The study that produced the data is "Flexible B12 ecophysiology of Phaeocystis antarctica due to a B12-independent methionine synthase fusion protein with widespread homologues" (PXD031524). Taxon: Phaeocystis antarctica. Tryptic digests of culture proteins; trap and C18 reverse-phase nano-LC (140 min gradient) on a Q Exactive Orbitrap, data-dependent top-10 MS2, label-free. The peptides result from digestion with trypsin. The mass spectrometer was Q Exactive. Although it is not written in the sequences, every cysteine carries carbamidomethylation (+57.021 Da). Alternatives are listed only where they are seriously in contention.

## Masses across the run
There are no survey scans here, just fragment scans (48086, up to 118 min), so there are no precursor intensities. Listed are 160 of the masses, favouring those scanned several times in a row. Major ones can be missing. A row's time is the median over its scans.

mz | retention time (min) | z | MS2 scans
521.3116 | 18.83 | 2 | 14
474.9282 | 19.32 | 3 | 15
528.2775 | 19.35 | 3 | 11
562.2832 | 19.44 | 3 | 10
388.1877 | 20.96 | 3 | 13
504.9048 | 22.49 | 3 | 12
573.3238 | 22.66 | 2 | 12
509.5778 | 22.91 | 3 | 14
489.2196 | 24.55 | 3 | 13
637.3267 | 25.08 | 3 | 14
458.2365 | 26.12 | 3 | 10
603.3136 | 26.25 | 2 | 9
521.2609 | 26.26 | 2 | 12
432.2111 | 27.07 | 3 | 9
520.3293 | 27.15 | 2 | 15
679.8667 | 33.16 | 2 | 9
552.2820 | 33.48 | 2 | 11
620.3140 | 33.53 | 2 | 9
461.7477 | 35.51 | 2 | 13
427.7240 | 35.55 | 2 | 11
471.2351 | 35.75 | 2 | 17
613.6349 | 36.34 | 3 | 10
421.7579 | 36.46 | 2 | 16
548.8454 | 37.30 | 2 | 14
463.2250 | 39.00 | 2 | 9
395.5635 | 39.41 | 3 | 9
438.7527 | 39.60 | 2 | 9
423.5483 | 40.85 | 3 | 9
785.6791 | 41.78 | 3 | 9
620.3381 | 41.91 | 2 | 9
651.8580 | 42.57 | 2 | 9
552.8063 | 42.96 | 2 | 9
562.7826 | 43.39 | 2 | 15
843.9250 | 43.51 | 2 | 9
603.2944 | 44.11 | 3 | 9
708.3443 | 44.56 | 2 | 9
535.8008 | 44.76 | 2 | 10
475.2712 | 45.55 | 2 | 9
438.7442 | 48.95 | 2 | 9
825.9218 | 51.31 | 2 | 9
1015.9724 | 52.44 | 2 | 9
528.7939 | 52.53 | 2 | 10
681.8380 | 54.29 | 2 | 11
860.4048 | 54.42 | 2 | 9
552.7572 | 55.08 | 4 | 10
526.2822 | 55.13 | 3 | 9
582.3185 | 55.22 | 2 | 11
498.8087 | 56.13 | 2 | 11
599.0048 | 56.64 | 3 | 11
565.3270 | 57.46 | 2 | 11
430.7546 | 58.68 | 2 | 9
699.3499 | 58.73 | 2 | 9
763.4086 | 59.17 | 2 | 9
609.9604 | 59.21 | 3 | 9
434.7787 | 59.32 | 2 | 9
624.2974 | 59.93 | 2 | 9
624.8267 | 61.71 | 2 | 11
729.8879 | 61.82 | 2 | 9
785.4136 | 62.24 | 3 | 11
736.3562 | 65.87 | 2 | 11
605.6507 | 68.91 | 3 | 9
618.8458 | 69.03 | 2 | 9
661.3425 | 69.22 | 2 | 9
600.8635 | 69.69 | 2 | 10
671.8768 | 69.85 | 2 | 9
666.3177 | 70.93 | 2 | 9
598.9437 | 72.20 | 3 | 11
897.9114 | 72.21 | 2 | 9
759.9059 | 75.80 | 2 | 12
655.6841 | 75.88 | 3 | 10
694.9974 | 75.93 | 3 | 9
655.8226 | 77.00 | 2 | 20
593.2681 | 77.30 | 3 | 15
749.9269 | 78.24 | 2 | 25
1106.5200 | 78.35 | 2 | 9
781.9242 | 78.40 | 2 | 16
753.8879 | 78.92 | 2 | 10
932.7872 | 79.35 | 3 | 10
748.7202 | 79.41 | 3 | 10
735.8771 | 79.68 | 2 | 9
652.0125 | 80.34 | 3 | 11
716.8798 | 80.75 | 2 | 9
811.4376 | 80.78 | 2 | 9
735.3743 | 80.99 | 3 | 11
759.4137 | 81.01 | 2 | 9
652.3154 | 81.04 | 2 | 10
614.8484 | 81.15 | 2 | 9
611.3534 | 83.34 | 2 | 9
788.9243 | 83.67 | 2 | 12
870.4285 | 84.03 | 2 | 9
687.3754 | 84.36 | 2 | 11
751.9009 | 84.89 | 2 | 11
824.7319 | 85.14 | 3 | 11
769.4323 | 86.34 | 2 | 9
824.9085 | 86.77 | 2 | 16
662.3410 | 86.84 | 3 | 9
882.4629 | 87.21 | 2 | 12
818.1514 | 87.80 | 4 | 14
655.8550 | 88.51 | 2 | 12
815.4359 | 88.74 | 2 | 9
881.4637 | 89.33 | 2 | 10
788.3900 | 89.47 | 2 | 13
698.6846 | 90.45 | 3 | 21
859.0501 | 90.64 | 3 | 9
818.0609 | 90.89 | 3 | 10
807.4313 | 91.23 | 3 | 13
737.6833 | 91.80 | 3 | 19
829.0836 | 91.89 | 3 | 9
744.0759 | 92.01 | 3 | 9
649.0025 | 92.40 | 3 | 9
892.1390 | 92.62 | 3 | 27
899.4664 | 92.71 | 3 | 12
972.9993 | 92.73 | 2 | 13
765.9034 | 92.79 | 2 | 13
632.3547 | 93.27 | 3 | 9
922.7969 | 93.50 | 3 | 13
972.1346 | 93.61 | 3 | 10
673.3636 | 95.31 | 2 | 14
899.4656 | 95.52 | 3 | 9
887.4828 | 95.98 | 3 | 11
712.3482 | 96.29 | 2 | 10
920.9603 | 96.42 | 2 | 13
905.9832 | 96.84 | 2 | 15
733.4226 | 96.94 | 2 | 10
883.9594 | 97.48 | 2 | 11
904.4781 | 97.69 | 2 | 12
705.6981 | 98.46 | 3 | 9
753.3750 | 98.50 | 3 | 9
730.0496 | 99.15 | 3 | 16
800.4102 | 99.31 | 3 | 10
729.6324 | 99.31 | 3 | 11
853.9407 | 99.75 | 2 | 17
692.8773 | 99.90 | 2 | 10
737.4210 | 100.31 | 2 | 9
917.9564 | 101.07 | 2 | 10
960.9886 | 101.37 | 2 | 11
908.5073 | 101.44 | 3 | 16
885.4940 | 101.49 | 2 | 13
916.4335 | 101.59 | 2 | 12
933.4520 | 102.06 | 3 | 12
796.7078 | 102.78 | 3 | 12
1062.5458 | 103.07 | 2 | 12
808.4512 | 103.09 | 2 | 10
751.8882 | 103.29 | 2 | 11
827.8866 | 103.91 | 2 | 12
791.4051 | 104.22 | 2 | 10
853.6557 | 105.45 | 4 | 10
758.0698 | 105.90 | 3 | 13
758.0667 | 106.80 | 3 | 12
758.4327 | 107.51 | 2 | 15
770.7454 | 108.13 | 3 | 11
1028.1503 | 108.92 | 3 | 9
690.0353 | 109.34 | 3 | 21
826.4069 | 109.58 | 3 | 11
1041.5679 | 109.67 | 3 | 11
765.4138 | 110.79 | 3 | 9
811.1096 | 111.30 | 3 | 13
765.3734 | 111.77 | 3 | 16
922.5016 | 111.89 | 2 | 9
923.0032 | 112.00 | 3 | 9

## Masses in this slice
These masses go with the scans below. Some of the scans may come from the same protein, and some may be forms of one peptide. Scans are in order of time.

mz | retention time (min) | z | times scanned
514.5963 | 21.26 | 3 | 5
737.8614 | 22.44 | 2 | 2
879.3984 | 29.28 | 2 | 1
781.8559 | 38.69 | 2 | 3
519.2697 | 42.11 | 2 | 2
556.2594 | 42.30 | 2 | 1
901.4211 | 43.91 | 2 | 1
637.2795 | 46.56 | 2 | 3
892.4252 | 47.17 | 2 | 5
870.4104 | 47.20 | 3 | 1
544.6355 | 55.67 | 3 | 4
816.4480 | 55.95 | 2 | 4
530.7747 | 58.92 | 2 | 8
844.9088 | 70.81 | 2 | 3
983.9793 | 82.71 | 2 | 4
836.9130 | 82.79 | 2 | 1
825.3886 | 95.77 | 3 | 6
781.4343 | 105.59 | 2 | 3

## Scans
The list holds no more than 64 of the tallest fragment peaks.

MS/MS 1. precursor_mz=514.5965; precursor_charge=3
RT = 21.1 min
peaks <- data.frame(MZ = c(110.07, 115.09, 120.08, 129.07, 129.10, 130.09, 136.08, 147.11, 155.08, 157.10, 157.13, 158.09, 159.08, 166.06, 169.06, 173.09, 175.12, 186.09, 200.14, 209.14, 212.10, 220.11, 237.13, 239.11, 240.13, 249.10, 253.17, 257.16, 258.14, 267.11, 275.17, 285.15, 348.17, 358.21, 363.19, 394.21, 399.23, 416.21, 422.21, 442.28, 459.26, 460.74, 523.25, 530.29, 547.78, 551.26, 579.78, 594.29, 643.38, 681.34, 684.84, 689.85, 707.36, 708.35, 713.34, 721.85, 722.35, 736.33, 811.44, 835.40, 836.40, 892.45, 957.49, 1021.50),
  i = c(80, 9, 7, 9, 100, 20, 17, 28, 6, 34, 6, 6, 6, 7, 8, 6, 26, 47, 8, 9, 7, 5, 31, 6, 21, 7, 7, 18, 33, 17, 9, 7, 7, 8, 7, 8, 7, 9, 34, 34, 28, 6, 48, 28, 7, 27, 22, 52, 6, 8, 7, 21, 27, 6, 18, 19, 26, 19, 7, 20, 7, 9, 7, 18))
Peptide: VGQVHEGQLATM(+15.99)QK (99%)
Protein: 50S ribosomal protein L35 (PANT1444_LOCUS186, A0A7S0H8E6)
Interpreted peaks: 129.10 = a2, 110.07 = Imm-H, 594.29 = y5, 523.25 = y4, 186.09 = internal-GQ, 157.10 = b2, 422.21 = y3, 258.14 = y2-NH3, 237.13 = internal-VH, 459.26 = y4-CH4SO, 530.29 = y5-CH4SO, 147.11 = y1, 722.35 = y13++ isotope, 579.78 = y10++, 689.85 = y13-CH4SO++, 835.40 = b8, 130.09 = y1-NH3, 721.85 = y13++, 713.34 = y13-NH3++, 1021.50 = y9, 257.16 = a3, 267.11 = internal-HE, 892.45 = y8, 275.17 = y2, 209.14 = internal-VH-CO, 358.21 = y3-CH4SO, 285.15 = b3, 249.10 = internal-HE-H2O, 547.78 = y10-CH4SO++, 643.38 = y6-CH4SO, 173.09 = internal-AT, 155.08 = internal-AT-H2O, 239.11 = internal-HE-CO, 158.09 = internal-GQ-CO

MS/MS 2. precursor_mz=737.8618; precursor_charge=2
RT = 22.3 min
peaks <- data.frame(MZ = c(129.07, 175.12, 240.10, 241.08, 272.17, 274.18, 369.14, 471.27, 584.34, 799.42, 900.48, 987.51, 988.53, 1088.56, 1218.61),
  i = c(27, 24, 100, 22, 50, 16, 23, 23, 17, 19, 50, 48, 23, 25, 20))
Peptide: EQETSTNTLAQPR (99%)
Protein: Uncharacterized protein (PANT1444_LOCUS16853, A0A7S0F3G3)
Interpreted peaks: 240.10 = b2-H2O, 272.17 = y2, 900.48 = y8, 987.51 = y9, 1088.56 = y10, 175.12 = y1, 471.27 = y4, 369.14 = b3-H2O, 241.08 = b2-NH3, 799.42 = y7, 584.34 = y5

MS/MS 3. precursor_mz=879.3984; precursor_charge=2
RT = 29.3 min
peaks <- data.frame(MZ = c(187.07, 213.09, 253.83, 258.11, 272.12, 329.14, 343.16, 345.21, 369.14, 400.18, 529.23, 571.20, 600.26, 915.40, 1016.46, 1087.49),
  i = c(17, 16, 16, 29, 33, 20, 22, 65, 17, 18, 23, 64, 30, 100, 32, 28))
Peptide: no confident match

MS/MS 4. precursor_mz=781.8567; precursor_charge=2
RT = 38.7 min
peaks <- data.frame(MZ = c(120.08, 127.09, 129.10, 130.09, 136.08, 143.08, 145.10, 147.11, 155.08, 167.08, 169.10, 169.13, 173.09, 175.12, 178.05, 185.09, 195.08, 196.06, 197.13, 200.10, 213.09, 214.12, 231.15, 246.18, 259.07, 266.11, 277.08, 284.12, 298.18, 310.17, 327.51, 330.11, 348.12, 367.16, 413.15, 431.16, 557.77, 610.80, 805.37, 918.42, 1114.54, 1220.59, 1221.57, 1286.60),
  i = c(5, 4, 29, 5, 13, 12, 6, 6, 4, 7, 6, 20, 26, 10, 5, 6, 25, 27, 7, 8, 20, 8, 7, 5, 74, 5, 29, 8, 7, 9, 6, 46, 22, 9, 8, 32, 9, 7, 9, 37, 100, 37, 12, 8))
Peptide: EM(+15.99)ATPVTSYEQYK (99%)
Protein: Uncharacterized protein (PANT1444_LOCUS16853, A0A7S0F3G3)
Interpreted peaks: 1114.54 = y9, 259.07 = b2-H2O, 330.11 = b3-H2O, 918.42 = y7, 431.16 = b4-H2O, 277.08 = b2, 129.10 = y1-H2O, 173.09 = internal-AT, 348.12 = b3, 169.13 = internal-PV-CO, 213.09 = b2-CH4SO, 136.08 = Imm-Y, 310.17 = y2, 557.77 = y9++, 284.12 = b3-CH4SO, 197.13 = internal-PV, 298.18 = internal-TPV, 147.11 = y1, 145.10 = internal-AT-CO, 130.09 = y1-NH3, 155.08 = internal-AT-H2O

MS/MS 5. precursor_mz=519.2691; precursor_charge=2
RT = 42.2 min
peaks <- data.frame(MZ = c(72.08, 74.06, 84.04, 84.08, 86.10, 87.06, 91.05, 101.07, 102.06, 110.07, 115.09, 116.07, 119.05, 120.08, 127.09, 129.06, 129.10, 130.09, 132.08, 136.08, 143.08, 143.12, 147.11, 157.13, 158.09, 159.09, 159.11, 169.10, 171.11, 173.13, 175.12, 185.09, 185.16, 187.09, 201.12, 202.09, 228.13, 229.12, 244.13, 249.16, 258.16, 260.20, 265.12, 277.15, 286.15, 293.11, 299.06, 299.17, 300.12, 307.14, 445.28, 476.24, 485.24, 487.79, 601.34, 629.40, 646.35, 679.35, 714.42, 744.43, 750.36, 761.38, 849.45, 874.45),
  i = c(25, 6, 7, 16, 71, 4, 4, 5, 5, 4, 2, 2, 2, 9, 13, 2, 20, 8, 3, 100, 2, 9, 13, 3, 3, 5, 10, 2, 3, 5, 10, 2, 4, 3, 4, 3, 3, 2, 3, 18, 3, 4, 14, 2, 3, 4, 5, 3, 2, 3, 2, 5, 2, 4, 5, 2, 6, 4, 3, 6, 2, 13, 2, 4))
Peptide: YEDAINALK via the M+1 peak (65%); else YLDGLTAER (10%)
Protein: Uncharacterized protein (PANT1444_LOCUS16853, A0A7S0F3G3), if the peptide is right
Interpreted peaks for the leading candidate: 136.08 = Imm-Y, 86.10 = Imm-L/I, 129.10 = y1-H2O, 84.08 = Imm-K-NH3, 265.12 = a2, 147.11 = y1, 130.09 = y1-NH3, 84.04 = Imm-E-H2O, 744.43 = y7, 102.06 = Imm-E, 260.20 = y2, 293.11 = b2, 87.06 = Imm-N, 228.13 = internal-IN, 299.17 = internal-AIN, 629.40 = y6, 445.28 = y4

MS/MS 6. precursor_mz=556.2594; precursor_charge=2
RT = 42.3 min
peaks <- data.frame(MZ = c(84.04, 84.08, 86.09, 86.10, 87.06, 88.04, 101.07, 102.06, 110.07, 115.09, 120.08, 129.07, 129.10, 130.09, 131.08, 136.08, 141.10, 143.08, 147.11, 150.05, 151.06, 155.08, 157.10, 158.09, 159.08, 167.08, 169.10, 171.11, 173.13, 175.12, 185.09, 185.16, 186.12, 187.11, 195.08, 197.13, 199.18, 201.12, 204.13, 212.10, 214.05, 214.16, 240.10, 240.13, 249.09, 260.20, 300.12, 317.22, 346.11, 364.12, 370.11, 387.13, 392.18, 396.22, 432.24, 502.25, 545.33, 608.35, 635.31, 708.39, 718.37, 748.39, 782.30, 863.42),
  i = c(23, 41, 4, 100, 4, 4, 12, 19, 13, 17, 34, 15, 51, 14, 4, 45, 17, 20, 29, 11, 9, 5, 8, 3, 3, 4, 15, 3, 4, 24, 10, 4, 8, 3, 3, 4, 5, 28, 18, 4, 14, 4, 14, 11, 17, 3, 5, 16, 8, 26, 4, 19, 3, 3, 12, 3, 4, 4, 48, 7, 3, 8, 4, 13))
Peptide: TM(+15.99)DIPSFER (98%)
Protein: PCI domain-containing protein (PANT1444_LOCUS2478, A0A7S0E0Y0)
Interpreted peaks: 86.10 = Imm-L/I, 635.31 = y5, 120.08 = Imm-F, 364.12 = b3, 175.12 = y1, 84.04 = Imm-E-H2O, 102.06 = Imm-E, 249.09 = b2, 863.42 = y7, 185.09 = b2-CH4SO, 346.11 = b3-H2O, 748.39 = y6, 300.12 = b3-CH4SO, 88.04 = Imm-D, 158.09 = y1-NH3

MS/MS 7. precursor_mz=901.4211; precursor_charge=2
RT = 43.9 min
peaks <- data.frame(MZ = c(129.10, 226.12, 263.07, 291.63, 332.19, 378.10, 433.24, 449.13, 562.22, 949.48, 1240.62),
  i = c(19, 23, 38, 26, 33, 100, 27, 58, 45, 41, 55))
Peptide: DM(+15.99)DALYQSSGTALTANK (90%)
Protein: Chromatin-remodeling complex ATPase chain (PANT1444_LOCUS8981, A0A7S0HGF4)
Interpreted peaks: 378.10 = b3, 449.13 = b4, 1240.62 = y12, 562.22 = b5, 949.48 = y10, 263.07 = b2, 332.19 = y3, 433.24 = y4, 129.10 = y1-H2O

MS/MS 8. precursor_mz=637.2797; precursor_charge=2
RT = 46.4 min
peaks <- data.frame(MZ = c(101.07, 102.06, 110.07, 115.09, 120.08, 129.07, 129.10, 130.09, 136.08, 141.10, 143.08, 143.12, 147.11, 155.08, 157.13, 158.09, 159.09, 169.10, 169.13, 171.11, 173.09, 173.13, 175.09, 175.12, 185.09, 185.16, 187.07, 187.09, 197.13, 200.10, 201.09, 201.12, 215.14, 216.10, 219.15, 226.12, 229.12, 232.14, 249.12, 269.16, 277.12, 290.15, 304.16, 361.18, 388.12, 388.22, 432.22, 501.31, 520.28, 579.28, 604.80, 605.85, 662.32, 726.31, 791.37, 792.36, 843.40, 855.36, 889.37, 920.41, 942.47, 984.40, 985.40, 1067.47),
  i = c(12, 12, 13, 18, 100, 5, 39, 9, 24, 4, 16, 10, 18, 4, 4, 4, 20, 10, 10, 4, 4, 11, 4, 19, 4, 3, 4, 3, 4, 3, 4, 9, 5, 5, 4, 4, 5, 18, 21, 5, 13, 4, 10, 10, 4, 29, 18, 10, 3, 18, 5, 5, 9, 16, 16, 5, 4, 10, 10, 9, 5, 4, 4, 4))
Peptide: AAFEEM(+15.99)FAEGR (99%)
Protein: ATP synthase subunit d, mitochondrial (PANT1444_LOCUS17895, A0A7S0HXQ8)
Interpreted peaks: 120.08 = Imm-F, 175.12 = y1, 232.14 = y2, 579.28 = y5, 432.22 = y4, 115.09 = a2, 726.31 = y6, 143.08 = b2, 791.37 = y7-CH4SO, 102.06 = Imm-E, 361.18 = y3, 855.36 = y7, 662.32 = y6-CH4SO, 920.41 = y8-CH4SO, 985.40 = y8 isotope, 290.15 = b3, 158.09 = y1-NH3, 984.40 = y8

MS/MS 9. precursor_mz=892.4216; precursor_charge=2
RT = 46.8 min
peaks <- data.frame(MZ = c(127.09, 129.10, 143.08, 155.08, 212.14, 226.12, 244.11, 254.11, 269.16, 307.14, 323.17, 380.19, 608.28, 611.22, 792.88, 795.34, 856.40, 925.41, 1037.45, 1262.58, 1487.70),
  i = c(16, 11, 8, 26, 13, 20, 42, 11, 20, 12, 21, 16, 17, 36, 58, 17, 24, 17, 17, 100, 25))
Peptide: GWATQNGNVTFSGTSEK (60%)
Protein: PCI domain-containing protein (PANT1444_LOCUS2478, A0A7S0E0Y0), if the peptide is right
Interpreted peaks: 244.11 = b2, 856.40 = y8, 608.28 = y6, 129.10 = y1-H2O

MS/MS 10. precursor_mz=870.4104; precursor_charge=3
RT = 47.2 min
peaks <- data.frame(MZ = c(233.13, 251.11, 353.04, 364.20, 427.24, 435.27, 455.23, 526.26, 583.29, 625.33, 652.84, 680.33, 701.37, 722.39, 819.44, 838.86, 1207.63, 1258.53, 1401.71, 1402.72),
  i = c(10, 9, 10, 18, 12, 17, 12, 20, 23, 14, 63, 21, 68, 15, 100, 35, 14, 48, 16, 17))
Peptide: M(+15.99)M(+15.99)ADTTPPPYAPPPYQPPPPQQR (90%)
Protein: Mitochondrial import inner membrane translocase subunit TIM17 (PANT1444_LOCUS21084, A0A7S0I5F5)
Interpreted peaks: 819.44 = y7, 701.37 = y12++, 652.84 = y11++, 583.29 = internal-PPPYQ, 680.33 = internal-PPPYQP, 526.26 = internal-PPPYA, 1401.71 = y12, 722.39 = y6, 625.33 = y5, 1207.63 = y10, 455.23 = internal-PPPY

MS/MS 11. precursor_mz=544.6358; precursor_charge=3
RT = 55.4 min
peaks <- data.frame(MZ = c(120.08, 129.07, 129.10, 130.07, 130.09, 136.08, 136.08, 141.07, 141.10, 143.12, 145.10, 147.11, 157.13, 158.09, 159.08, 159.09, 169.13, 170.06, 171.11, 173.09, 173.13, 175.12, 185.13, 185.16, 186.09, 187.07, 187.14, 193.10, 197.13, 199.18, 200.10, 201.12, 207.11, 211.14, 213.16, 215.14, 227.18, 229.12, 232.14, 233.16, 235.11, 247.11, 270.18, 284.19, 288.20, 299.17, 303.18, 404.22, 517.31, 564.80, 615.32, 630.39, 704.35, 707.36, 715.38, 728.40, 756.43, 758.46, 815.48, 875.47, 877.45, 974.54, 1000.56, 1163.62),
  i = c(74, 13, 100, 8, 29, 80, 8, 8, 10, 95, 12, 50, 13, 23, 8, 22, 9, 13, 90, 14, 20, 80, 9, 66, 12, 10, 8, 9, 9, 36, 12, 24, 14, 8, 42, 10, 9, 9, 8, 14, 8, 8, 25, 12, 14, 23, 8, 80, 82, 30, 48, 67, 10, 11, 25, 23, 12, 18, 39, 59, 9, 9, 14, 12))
Peptide: AVVAQYNAGQLITQR (99%)
Protein: Prohibitin (PANT1444_LOCUS11121, A0A7S0EQP5)
Interpreted peaks: 143.12 = a2, 171.11 = b2, 517.31 = y4, 136.08 = Imm-Y, 175.12 = y1, 404.22 = y3, 630.39 = y5, 615.32 = b6-NH3, 815.48 = y7, 199.18 = internal-LI-CO, 270.18 = b3, 299.17 = internal-VAQ, 158.09 = y1-NH3, 758.46 = y6, 1000.56 = y9, 129.07 = internal-AG, 186.09 = internal-NA, 1163.62 = y10, 200.10 = internal-AQ, 215.14 = internal-IT, 227.18 = internal-LI, 197.13 = internal-IT-H2O, 187.14 = internal-IT-CO, 303.18 = y2

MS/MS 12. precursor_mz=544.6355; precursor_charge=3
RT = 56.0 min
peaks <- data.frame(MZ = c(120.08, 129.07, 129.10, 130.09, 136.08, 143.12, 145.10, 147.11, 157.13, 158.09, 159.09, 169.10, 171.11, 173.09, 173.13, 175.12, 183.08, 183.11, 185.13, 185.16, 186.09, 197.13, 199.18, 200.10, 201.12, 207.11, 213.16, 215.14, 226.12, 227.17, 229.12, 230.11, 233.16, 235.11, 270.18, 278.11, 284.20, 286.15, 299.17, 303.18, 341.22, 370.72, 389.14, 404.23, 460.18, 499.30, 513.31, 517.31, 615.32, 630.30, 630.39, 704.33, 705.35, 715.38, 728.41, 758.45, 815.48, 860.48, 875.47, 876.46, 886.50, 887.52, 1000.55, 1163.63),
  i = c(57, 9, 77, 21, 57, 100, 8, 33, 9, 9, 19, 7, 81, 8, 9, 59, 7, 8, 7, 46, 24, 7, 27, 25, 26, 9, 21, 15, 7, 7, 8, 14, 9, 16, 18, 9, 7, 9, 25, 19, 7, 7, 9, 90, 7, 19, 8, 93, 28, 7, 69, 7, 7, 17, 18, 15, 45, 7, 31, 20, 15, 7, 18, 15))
The same precursor as scan 11. Shared peaks include scan 11's y2, y3, y4, y5, y6, y7, y9 and y10.
Peptide: AVVAQYNAGQLITQR (99%)
Protein: Prohibitin (PANT1444_LOCUS11121, A0A7S0EQP5)
Interpreted peaks: 143.12 = a2, 517.31 = y4, 404.23 = y3, 171.11 = b2, 630.39 = y5, 175.12 = y1, 136.08 = Imm-Y, 815.48 = y7, 615.32 = b6-NH3, 199.18 = internal-LI-CO, 299.17 = internal-VAQ, 200.10 = internal-AQ, 186.09 = internal-NA, 499.30 = y4-H2O, 303.18 = y2, 1000.55 = y9, 270.18 = b3, 758.45 = y6, 215.14 = internal-IT, 1163.63 = y10, 230.11 = internal-TQ, 129.07 = internal-AG, 278.11 = internal-YN, 286.15 = y2-NH3, 158.09 = y1-NH3, 370.72 = y6-H2O++, 341.22 = b4, 197.13 = internal-IT-H2O, 227.17 = internal-LI

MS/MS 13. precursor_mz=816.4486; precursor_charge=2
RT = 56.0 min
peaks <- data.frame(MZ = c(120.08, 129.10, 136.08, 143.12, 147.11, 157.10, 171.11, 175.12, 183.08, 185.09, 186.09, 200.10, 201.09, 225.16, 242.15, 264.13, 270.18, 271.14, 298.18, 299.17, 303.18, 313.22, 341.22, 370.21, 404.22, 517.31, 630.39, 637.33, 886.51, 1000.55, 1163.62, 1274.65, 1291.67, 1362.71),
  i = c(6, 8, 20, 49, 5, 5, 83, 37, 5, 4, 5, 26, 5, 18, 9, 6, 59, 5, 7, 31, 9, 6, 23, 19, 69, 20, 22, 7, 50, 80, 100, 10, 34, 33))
Same neutral mass as scan 12, at another charge and at about the same time. Shared peaks include scan 12's b4, y1, y2, y3, y4, y5, y9 and y10.
Peptide: AVVAQYNAGQLITQR (99%)
Protein: Prohibitin (PANT1444_LOCUS11121, A0A7S0EQP5)
Interpreted peaks: 1163.62 = y10, 171.11 = b2, 1000.55 = y9, 404.22 = y3, 270.18 = b3, 886.51 = y8, 143.12 = a2, 175.12 = y1, 1291.67 = y11, 1362.71 = y12, 299.17 = internal-VAQ, 200.10 = internal-AQ, 341.22 = b4, 630.39 = y5, 136.08 = Imm-Y, 517.31 = y4, 370.21 = internal-AGQL, 1274.65 = y11-NH3, 242.15 = internal-QL, 303.18 = y2, 637.33 = y11-H2O++, 313.22 = a4, 186.09 = internal-NA

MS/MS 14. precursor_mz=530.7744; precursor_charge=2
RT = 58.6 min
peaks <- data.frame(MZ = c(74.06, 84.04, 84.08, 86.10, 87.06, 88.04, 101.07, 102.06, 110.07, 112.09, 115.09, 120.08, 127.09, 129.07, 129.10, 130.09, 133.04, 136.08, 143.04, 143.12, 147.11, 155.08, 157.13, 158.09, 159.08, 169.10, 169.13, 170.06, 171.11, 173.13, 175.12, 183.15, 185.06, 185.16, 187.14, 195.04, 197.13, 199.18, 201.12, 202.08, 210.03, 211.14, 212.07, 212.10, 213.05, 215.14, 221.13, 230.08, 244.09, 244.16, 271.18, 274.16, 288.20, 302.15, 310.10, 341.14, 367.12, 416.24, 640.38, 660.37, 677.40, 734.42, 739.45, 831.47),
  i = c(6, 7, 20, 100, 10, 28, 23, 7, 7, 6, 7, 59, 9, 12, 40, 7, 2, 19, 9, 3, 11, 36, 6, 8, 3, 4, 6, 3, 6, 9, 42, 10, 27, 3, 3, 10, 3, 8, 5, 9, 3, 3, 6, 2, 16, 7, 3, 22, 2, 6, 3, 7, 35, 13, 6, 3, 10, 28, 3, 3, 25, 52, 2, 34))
Peptide: DNPGFIELR (98%)
Protein: Prohibitin (PANT1444_LOCUS11121, A0A7S0EQP5)
Interpreted peaks: 86.10 = Imm-L/I, 120.08 = Imm-F, 734.42 = y6, 175.12 = y1, 155.08 = internal-PG, 288.20 = y2, 831.47 = y7, 416.24 = y7++, 88.04 = a1, 677.40 = y5, 230.08 = b2, 213.05 = b2-NH3, 302.15 = internal-PGF, 87.06 = Imm-N, 367.12 = b4-NH3, 202.08 = a2, 127.09 = internal-PG-CO, 158.09 = y1-NH3, 84.04 = Imm-E-H2O, 102.06 = Imm-E, 310.10 = b3-NH3, 212.07 = b2-H2O, 112.09 = Imm-R-NH3, 271.18 = y2-NH3, 660.37 = y5-NH3, 212.10 = internal-NP

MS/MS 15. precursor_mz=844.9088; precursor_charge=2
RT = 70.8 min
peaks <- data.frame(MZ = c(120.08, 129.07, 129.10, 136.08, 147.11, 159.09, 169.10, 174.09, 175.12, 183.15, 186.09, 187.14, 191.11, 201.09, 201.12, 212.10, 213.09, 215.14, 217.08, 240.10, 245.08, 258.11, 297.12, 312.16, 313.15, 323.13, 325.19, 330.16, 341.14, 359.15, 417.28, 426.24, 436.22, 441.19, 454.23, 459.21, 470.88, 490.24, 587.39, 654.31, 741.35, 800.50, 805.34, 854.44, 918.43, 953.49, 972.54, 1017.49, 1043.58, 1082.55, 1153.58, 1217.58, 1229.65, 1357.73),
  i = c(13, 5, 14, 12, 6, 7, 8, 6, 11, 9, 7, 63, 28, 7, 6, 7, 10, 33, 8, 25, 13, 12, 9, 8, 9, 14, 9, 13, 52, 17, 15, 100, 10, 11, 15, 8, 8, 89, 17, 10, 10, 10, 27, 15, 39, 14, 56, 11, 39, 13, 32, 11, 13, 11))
Peptide: EQTIAEVLEADPAM(+15.99)R (99%)
Protein: ATP synthase subunit d, mitochondrial (PANT1444_LOCUS17895, A0A7S0HXQ8)
Interpreted peaks: 426.24 = y4-CH4SO, 490.24 = y4, 341.14 = b3-H2O, 918.43 = y8, 1153.58 = y11-CH4SO, 805.34 = y7, 240.10 = b2-H2O, 359.15 = b3, 854.44 = y8-CH4SO, 454.23 = b4-H2O, 953.49 = y9-CH4SO, 258.11 = b2, 1217.58 = y11, 175.12 = y1, 1017.49 = y9, 654.31 = b6-H2O, 741.35 = y7-CH4SO

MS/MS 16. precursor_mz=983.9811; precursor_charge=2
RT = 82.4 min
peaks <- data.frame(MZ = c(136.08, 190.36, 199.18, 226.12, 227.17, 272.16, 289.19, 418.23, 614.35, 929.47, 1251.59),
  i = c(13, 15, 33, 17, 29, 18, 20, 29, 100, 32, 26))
Peptide: IIFNGDGYSAEWPVEAAK (90%)
Protein: Glutamine synthetase C-terminal domain-containing protein (PANT1444_LOCUS18541, A0A7S0HZD1)
Interpreted peaks: 614.35 = y6, 199.18 = a2, 929.47 = y8, 418.23 = y4, 227.17 = b2, 289.19 = y3, 272.16 = y3-NH3, 136.08 = Imm-Y

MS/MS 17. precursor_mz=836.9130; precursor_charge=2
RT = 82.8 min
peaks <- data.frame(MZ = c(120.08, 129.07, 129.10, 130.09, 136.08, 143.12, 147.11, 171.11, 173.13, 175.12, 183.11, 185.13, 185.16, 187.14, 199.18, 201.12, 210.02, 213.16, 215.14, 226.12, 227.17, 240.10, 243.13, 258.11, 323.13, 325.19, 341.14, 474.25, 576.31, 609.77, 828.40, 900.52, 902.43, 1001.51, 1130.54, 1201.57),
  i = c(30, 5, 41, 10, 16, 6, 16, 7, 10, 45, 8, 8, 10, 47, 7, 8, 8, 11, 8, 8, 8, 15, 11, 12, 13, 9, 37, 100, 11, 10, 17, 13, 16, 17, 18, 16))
Compared with scan 15, the neutral mass is about 15.99 Da lighter. Shared peaks include that scan's b2 and y1. Moved by the same mass: that scan's y4 to 474.25, y8 to 902.43, y9 to 1001.51.
Peptide: EQTIAEVLEADPAMR (99%)
Protein: ATP synthase subunit d, mitochondrial (PANT1444_LOCUS17895, A0A7S0HXQ8)
Interpreted peaks: 474.25 = y4, 187.14 = internal-TI-CO, 175.12 = y1, 341.14 = b3-H2O, 1130.54 = y10, 1001.51 = y9, 828.40 = p-NH3++, 902.43 = y8, 240.10 = b2-H2O, 258.11 = b2, 213.16 = internal-VL, 243.13 = internal-LE, 185.16 = internal-VL-CO, 185.13 = internal-IA, 215.14 = internal-TI

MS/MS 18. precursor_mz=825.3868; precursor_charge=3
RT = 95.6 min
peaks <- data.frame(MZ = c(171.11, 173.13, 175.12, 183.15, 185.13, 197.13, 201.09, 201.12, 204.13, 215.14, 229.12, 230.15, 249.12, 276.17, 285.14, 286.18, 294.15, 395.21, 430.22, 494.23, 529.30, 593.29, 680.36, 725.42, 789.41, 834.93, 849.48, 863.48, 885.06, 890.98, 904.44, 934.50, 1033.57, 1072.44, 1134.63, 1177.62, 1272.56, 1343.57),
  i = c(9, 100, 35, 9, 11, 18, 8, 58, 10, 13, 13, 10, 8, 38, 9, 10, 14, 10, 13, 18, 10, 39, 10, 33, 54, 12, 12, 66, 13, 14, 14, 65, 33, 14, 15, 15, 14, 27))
Peptide: TVIDWEHFEDAINDPVVAEM(+15.99)K (90%)
Protein: ATP synthase subunit d, mitochondrial (PANT1444_LOCUS17895, A0A7S0HXQ8)
Interpreted peaks: 173.13 = a2, 201.12 = b2, 789.41 = y7, 593.29 = y5, 725.42 = y7-CH4SO, 1343.57 = b11, 494.23 = y4, 1272.56 = b10, 294.15 = y2, 904.44 = y8, 529.30 = y5-CH4SO, 230.15 = y2-CH4SO, 395.21 = y7++

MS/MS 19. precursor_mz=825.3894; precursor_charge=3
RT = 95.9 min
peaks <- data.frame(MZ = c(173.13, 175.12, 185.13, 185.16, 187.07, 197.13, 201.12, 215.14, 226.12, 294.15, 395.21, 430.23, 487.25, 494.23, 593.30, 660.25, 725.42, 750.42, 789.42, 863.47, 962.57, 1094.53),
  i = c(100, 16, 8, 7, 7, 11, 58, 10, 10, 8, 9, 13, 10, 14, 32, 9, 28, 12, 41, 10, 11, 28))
Same precursor as scan 18 and at about the same time. Shared peaks include that scan's b2, y2, y4, y5, y7 and y7++.
Peptide: TVIDWEHFEDAINDPVVAEM(+15.99)K (90%)
Protein: ATP synthase subunit d, mitochondrial (PANT1444_LOCUS17895, A0A7S0HXQ8)
Interpreted peaks: 173.13 = a2, 201.12 = b2, 789.42 = y7, 593.30 = y5, 725.42 = y7-CH4SO, 494.23 = y4, 430.23 = y4-CH4SO, 197.13 = internal-PV, 395.21 = y7++, 294.15 = y2, 185.13 = internal-AI, 187.07 = internal-DA

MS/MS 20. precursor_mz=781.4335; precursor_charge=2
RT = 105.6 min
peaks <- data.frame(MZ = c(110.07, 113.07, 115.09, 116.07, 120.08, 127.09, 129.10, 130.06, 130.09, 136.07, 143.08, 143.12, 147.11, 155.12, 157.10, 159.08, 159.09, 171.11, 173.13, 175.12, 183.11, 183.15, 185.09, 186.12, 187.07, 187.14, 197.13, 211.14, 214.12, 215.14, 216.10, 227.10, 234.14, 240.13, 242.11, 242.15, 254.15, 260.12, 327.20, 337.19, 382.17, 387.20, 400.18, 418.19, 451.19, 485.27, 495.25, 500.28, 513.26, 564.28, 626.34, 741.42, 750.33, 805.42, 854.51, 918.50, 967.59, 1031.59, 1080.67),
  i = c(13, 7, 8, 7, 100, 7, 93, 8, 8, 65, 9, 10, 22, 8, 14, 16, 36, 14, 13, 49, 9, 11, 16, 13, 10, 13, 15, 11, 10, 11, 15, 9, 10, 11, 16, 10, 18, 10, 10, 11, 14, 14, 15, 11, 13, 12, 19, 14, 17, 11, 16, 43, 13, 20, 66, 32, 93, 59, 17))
Peptide: GTTGTILLQLLEM(+15.99)R (99%)
Protein: Ribosomal protein S4 (rps4, G9FIC9)
Interpreted peaks: 967.59 = y8-CH4SO, 1031.59 = y8, 175.12 = y1, 741.42 = y6-CH4SO, 918.50 = y7, 805.42 = y6, 513.26 = b6-H2O, 1080.67 = y9-CH4SO, 159.08 = b2, 242.11 = b3-H2O, 626.34 = b7-H2O, 400.18 = b5-H2O, 387.20 = y3-CH4SO, 500.28 = y4-CH4SO, 451.19 = y3, 564.28 = y4, 418.19 = b5, 260.12 = b3

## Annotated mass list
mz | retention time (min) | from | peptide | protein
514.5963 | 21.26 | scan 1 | VGQVHEGQLATM(+15.99)QK | 50S ribosomal protein L35 (A0A7S0H8E6)
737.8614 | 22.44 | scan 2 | EQETSTNTLAQPR | Uncharacterized protein (A0A7S0F3G3)
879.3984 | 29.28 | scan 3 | unknown | -
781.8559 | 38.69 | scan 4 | EM(+15.99)ATPVTSYEQYK | Uncharacterized protein (A0A7S0F3G3)
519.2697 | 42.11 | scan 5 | YEDAINALK via the M+1 peak (uncertain) | Uncharacterized protein (A0A7S0F3G3), if the peptide is right
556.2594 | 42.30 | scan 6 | TM(+15.99)DIPSFER | PCI domain-containing protein (A0A7S0E0Y0)
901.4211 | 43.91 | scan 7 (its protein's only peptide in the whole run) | DM(+15.99)DALYQSSGTALTANK | Chromatin-remodeling complex ATPase chain (A0A7S0HGF4) (rests on one peptide)
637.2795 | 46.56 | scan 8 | AAFEEM(+15.99)FAEGR | ATP synthase subunit d, mitochondrial (A0A7S0HXQ8)
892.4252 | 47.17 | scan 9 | GWATQNGNVTFSGTSEK (uncertain) | PCI domain-containing protein (A0A7S0E0Y0), if the peptide is right
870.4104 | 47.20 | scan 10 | M(+15.99)M(+15.99)ADTTPPPYAPPPYQPPPPQQR | Mitochondrial import inner membrane translocase subunit TIM17 (A0A7S0I5F5)
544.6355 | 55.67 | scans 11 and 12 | AVVAQYNAGQLITQR | Prohibitin (A0A7S0EQP5)
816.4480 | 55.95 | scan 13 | AVVAQYNAGQLITQR | Prohibitin (A0A7S0EQP5)
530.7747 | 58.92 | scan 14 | DNPGFIELR | Prohibitin (A0A7S0EQP5)
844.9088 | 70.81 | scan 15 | EQTIAEVLEADPAM(+15.99)R | ATP synthase subunit d, mitochondrial (A0A7S0HXQ8)
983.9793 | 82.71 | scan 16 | IIFNGDGYSAEWPVEAAK | Glutamine synthetase C-terminal domain-containing protein (A0A7S0HZD1)
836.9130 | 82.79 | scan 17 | EQTIAEVLEADPAMR | ATP synthase subunit d, mitochondrial (A0A7S0HXQ8)
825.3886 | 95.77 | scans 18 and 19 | TVIDWEHFEDAINDPVVAEM(+15.99)K | ATP synthase subunit d, mitochondrial (A0A7S0HXQ8)
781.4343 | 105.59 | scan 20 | GTTGTILLQLLEM(+15.99)R | rps4

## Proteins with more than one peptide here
- Scans 2 and 4: 2 peptides of Uncharacterized protein (PANT1444_LOCUS16853, A0A7S0F3G3). These scans cover residues 186-198 and 259-271 of its 610 residues. Scan 5 may belong here too.
- Scans 8, 15, 17, 18 and 19: 3 peptides of ATP synthase subunit d, mitochondrial (PANT1444_LOCUS17895, A0A7S0HXQ8). These scans cover residues 101-121, 152-162 and 191-205 of its 219 residues.
- Scans 11, 12, 13 and 14: 2 peptides of Prohibitin (PANT1444_LOCUS11121, A0A7S0EQP5). These scans cover residues 125-139 and 226-234 of its 310 residues.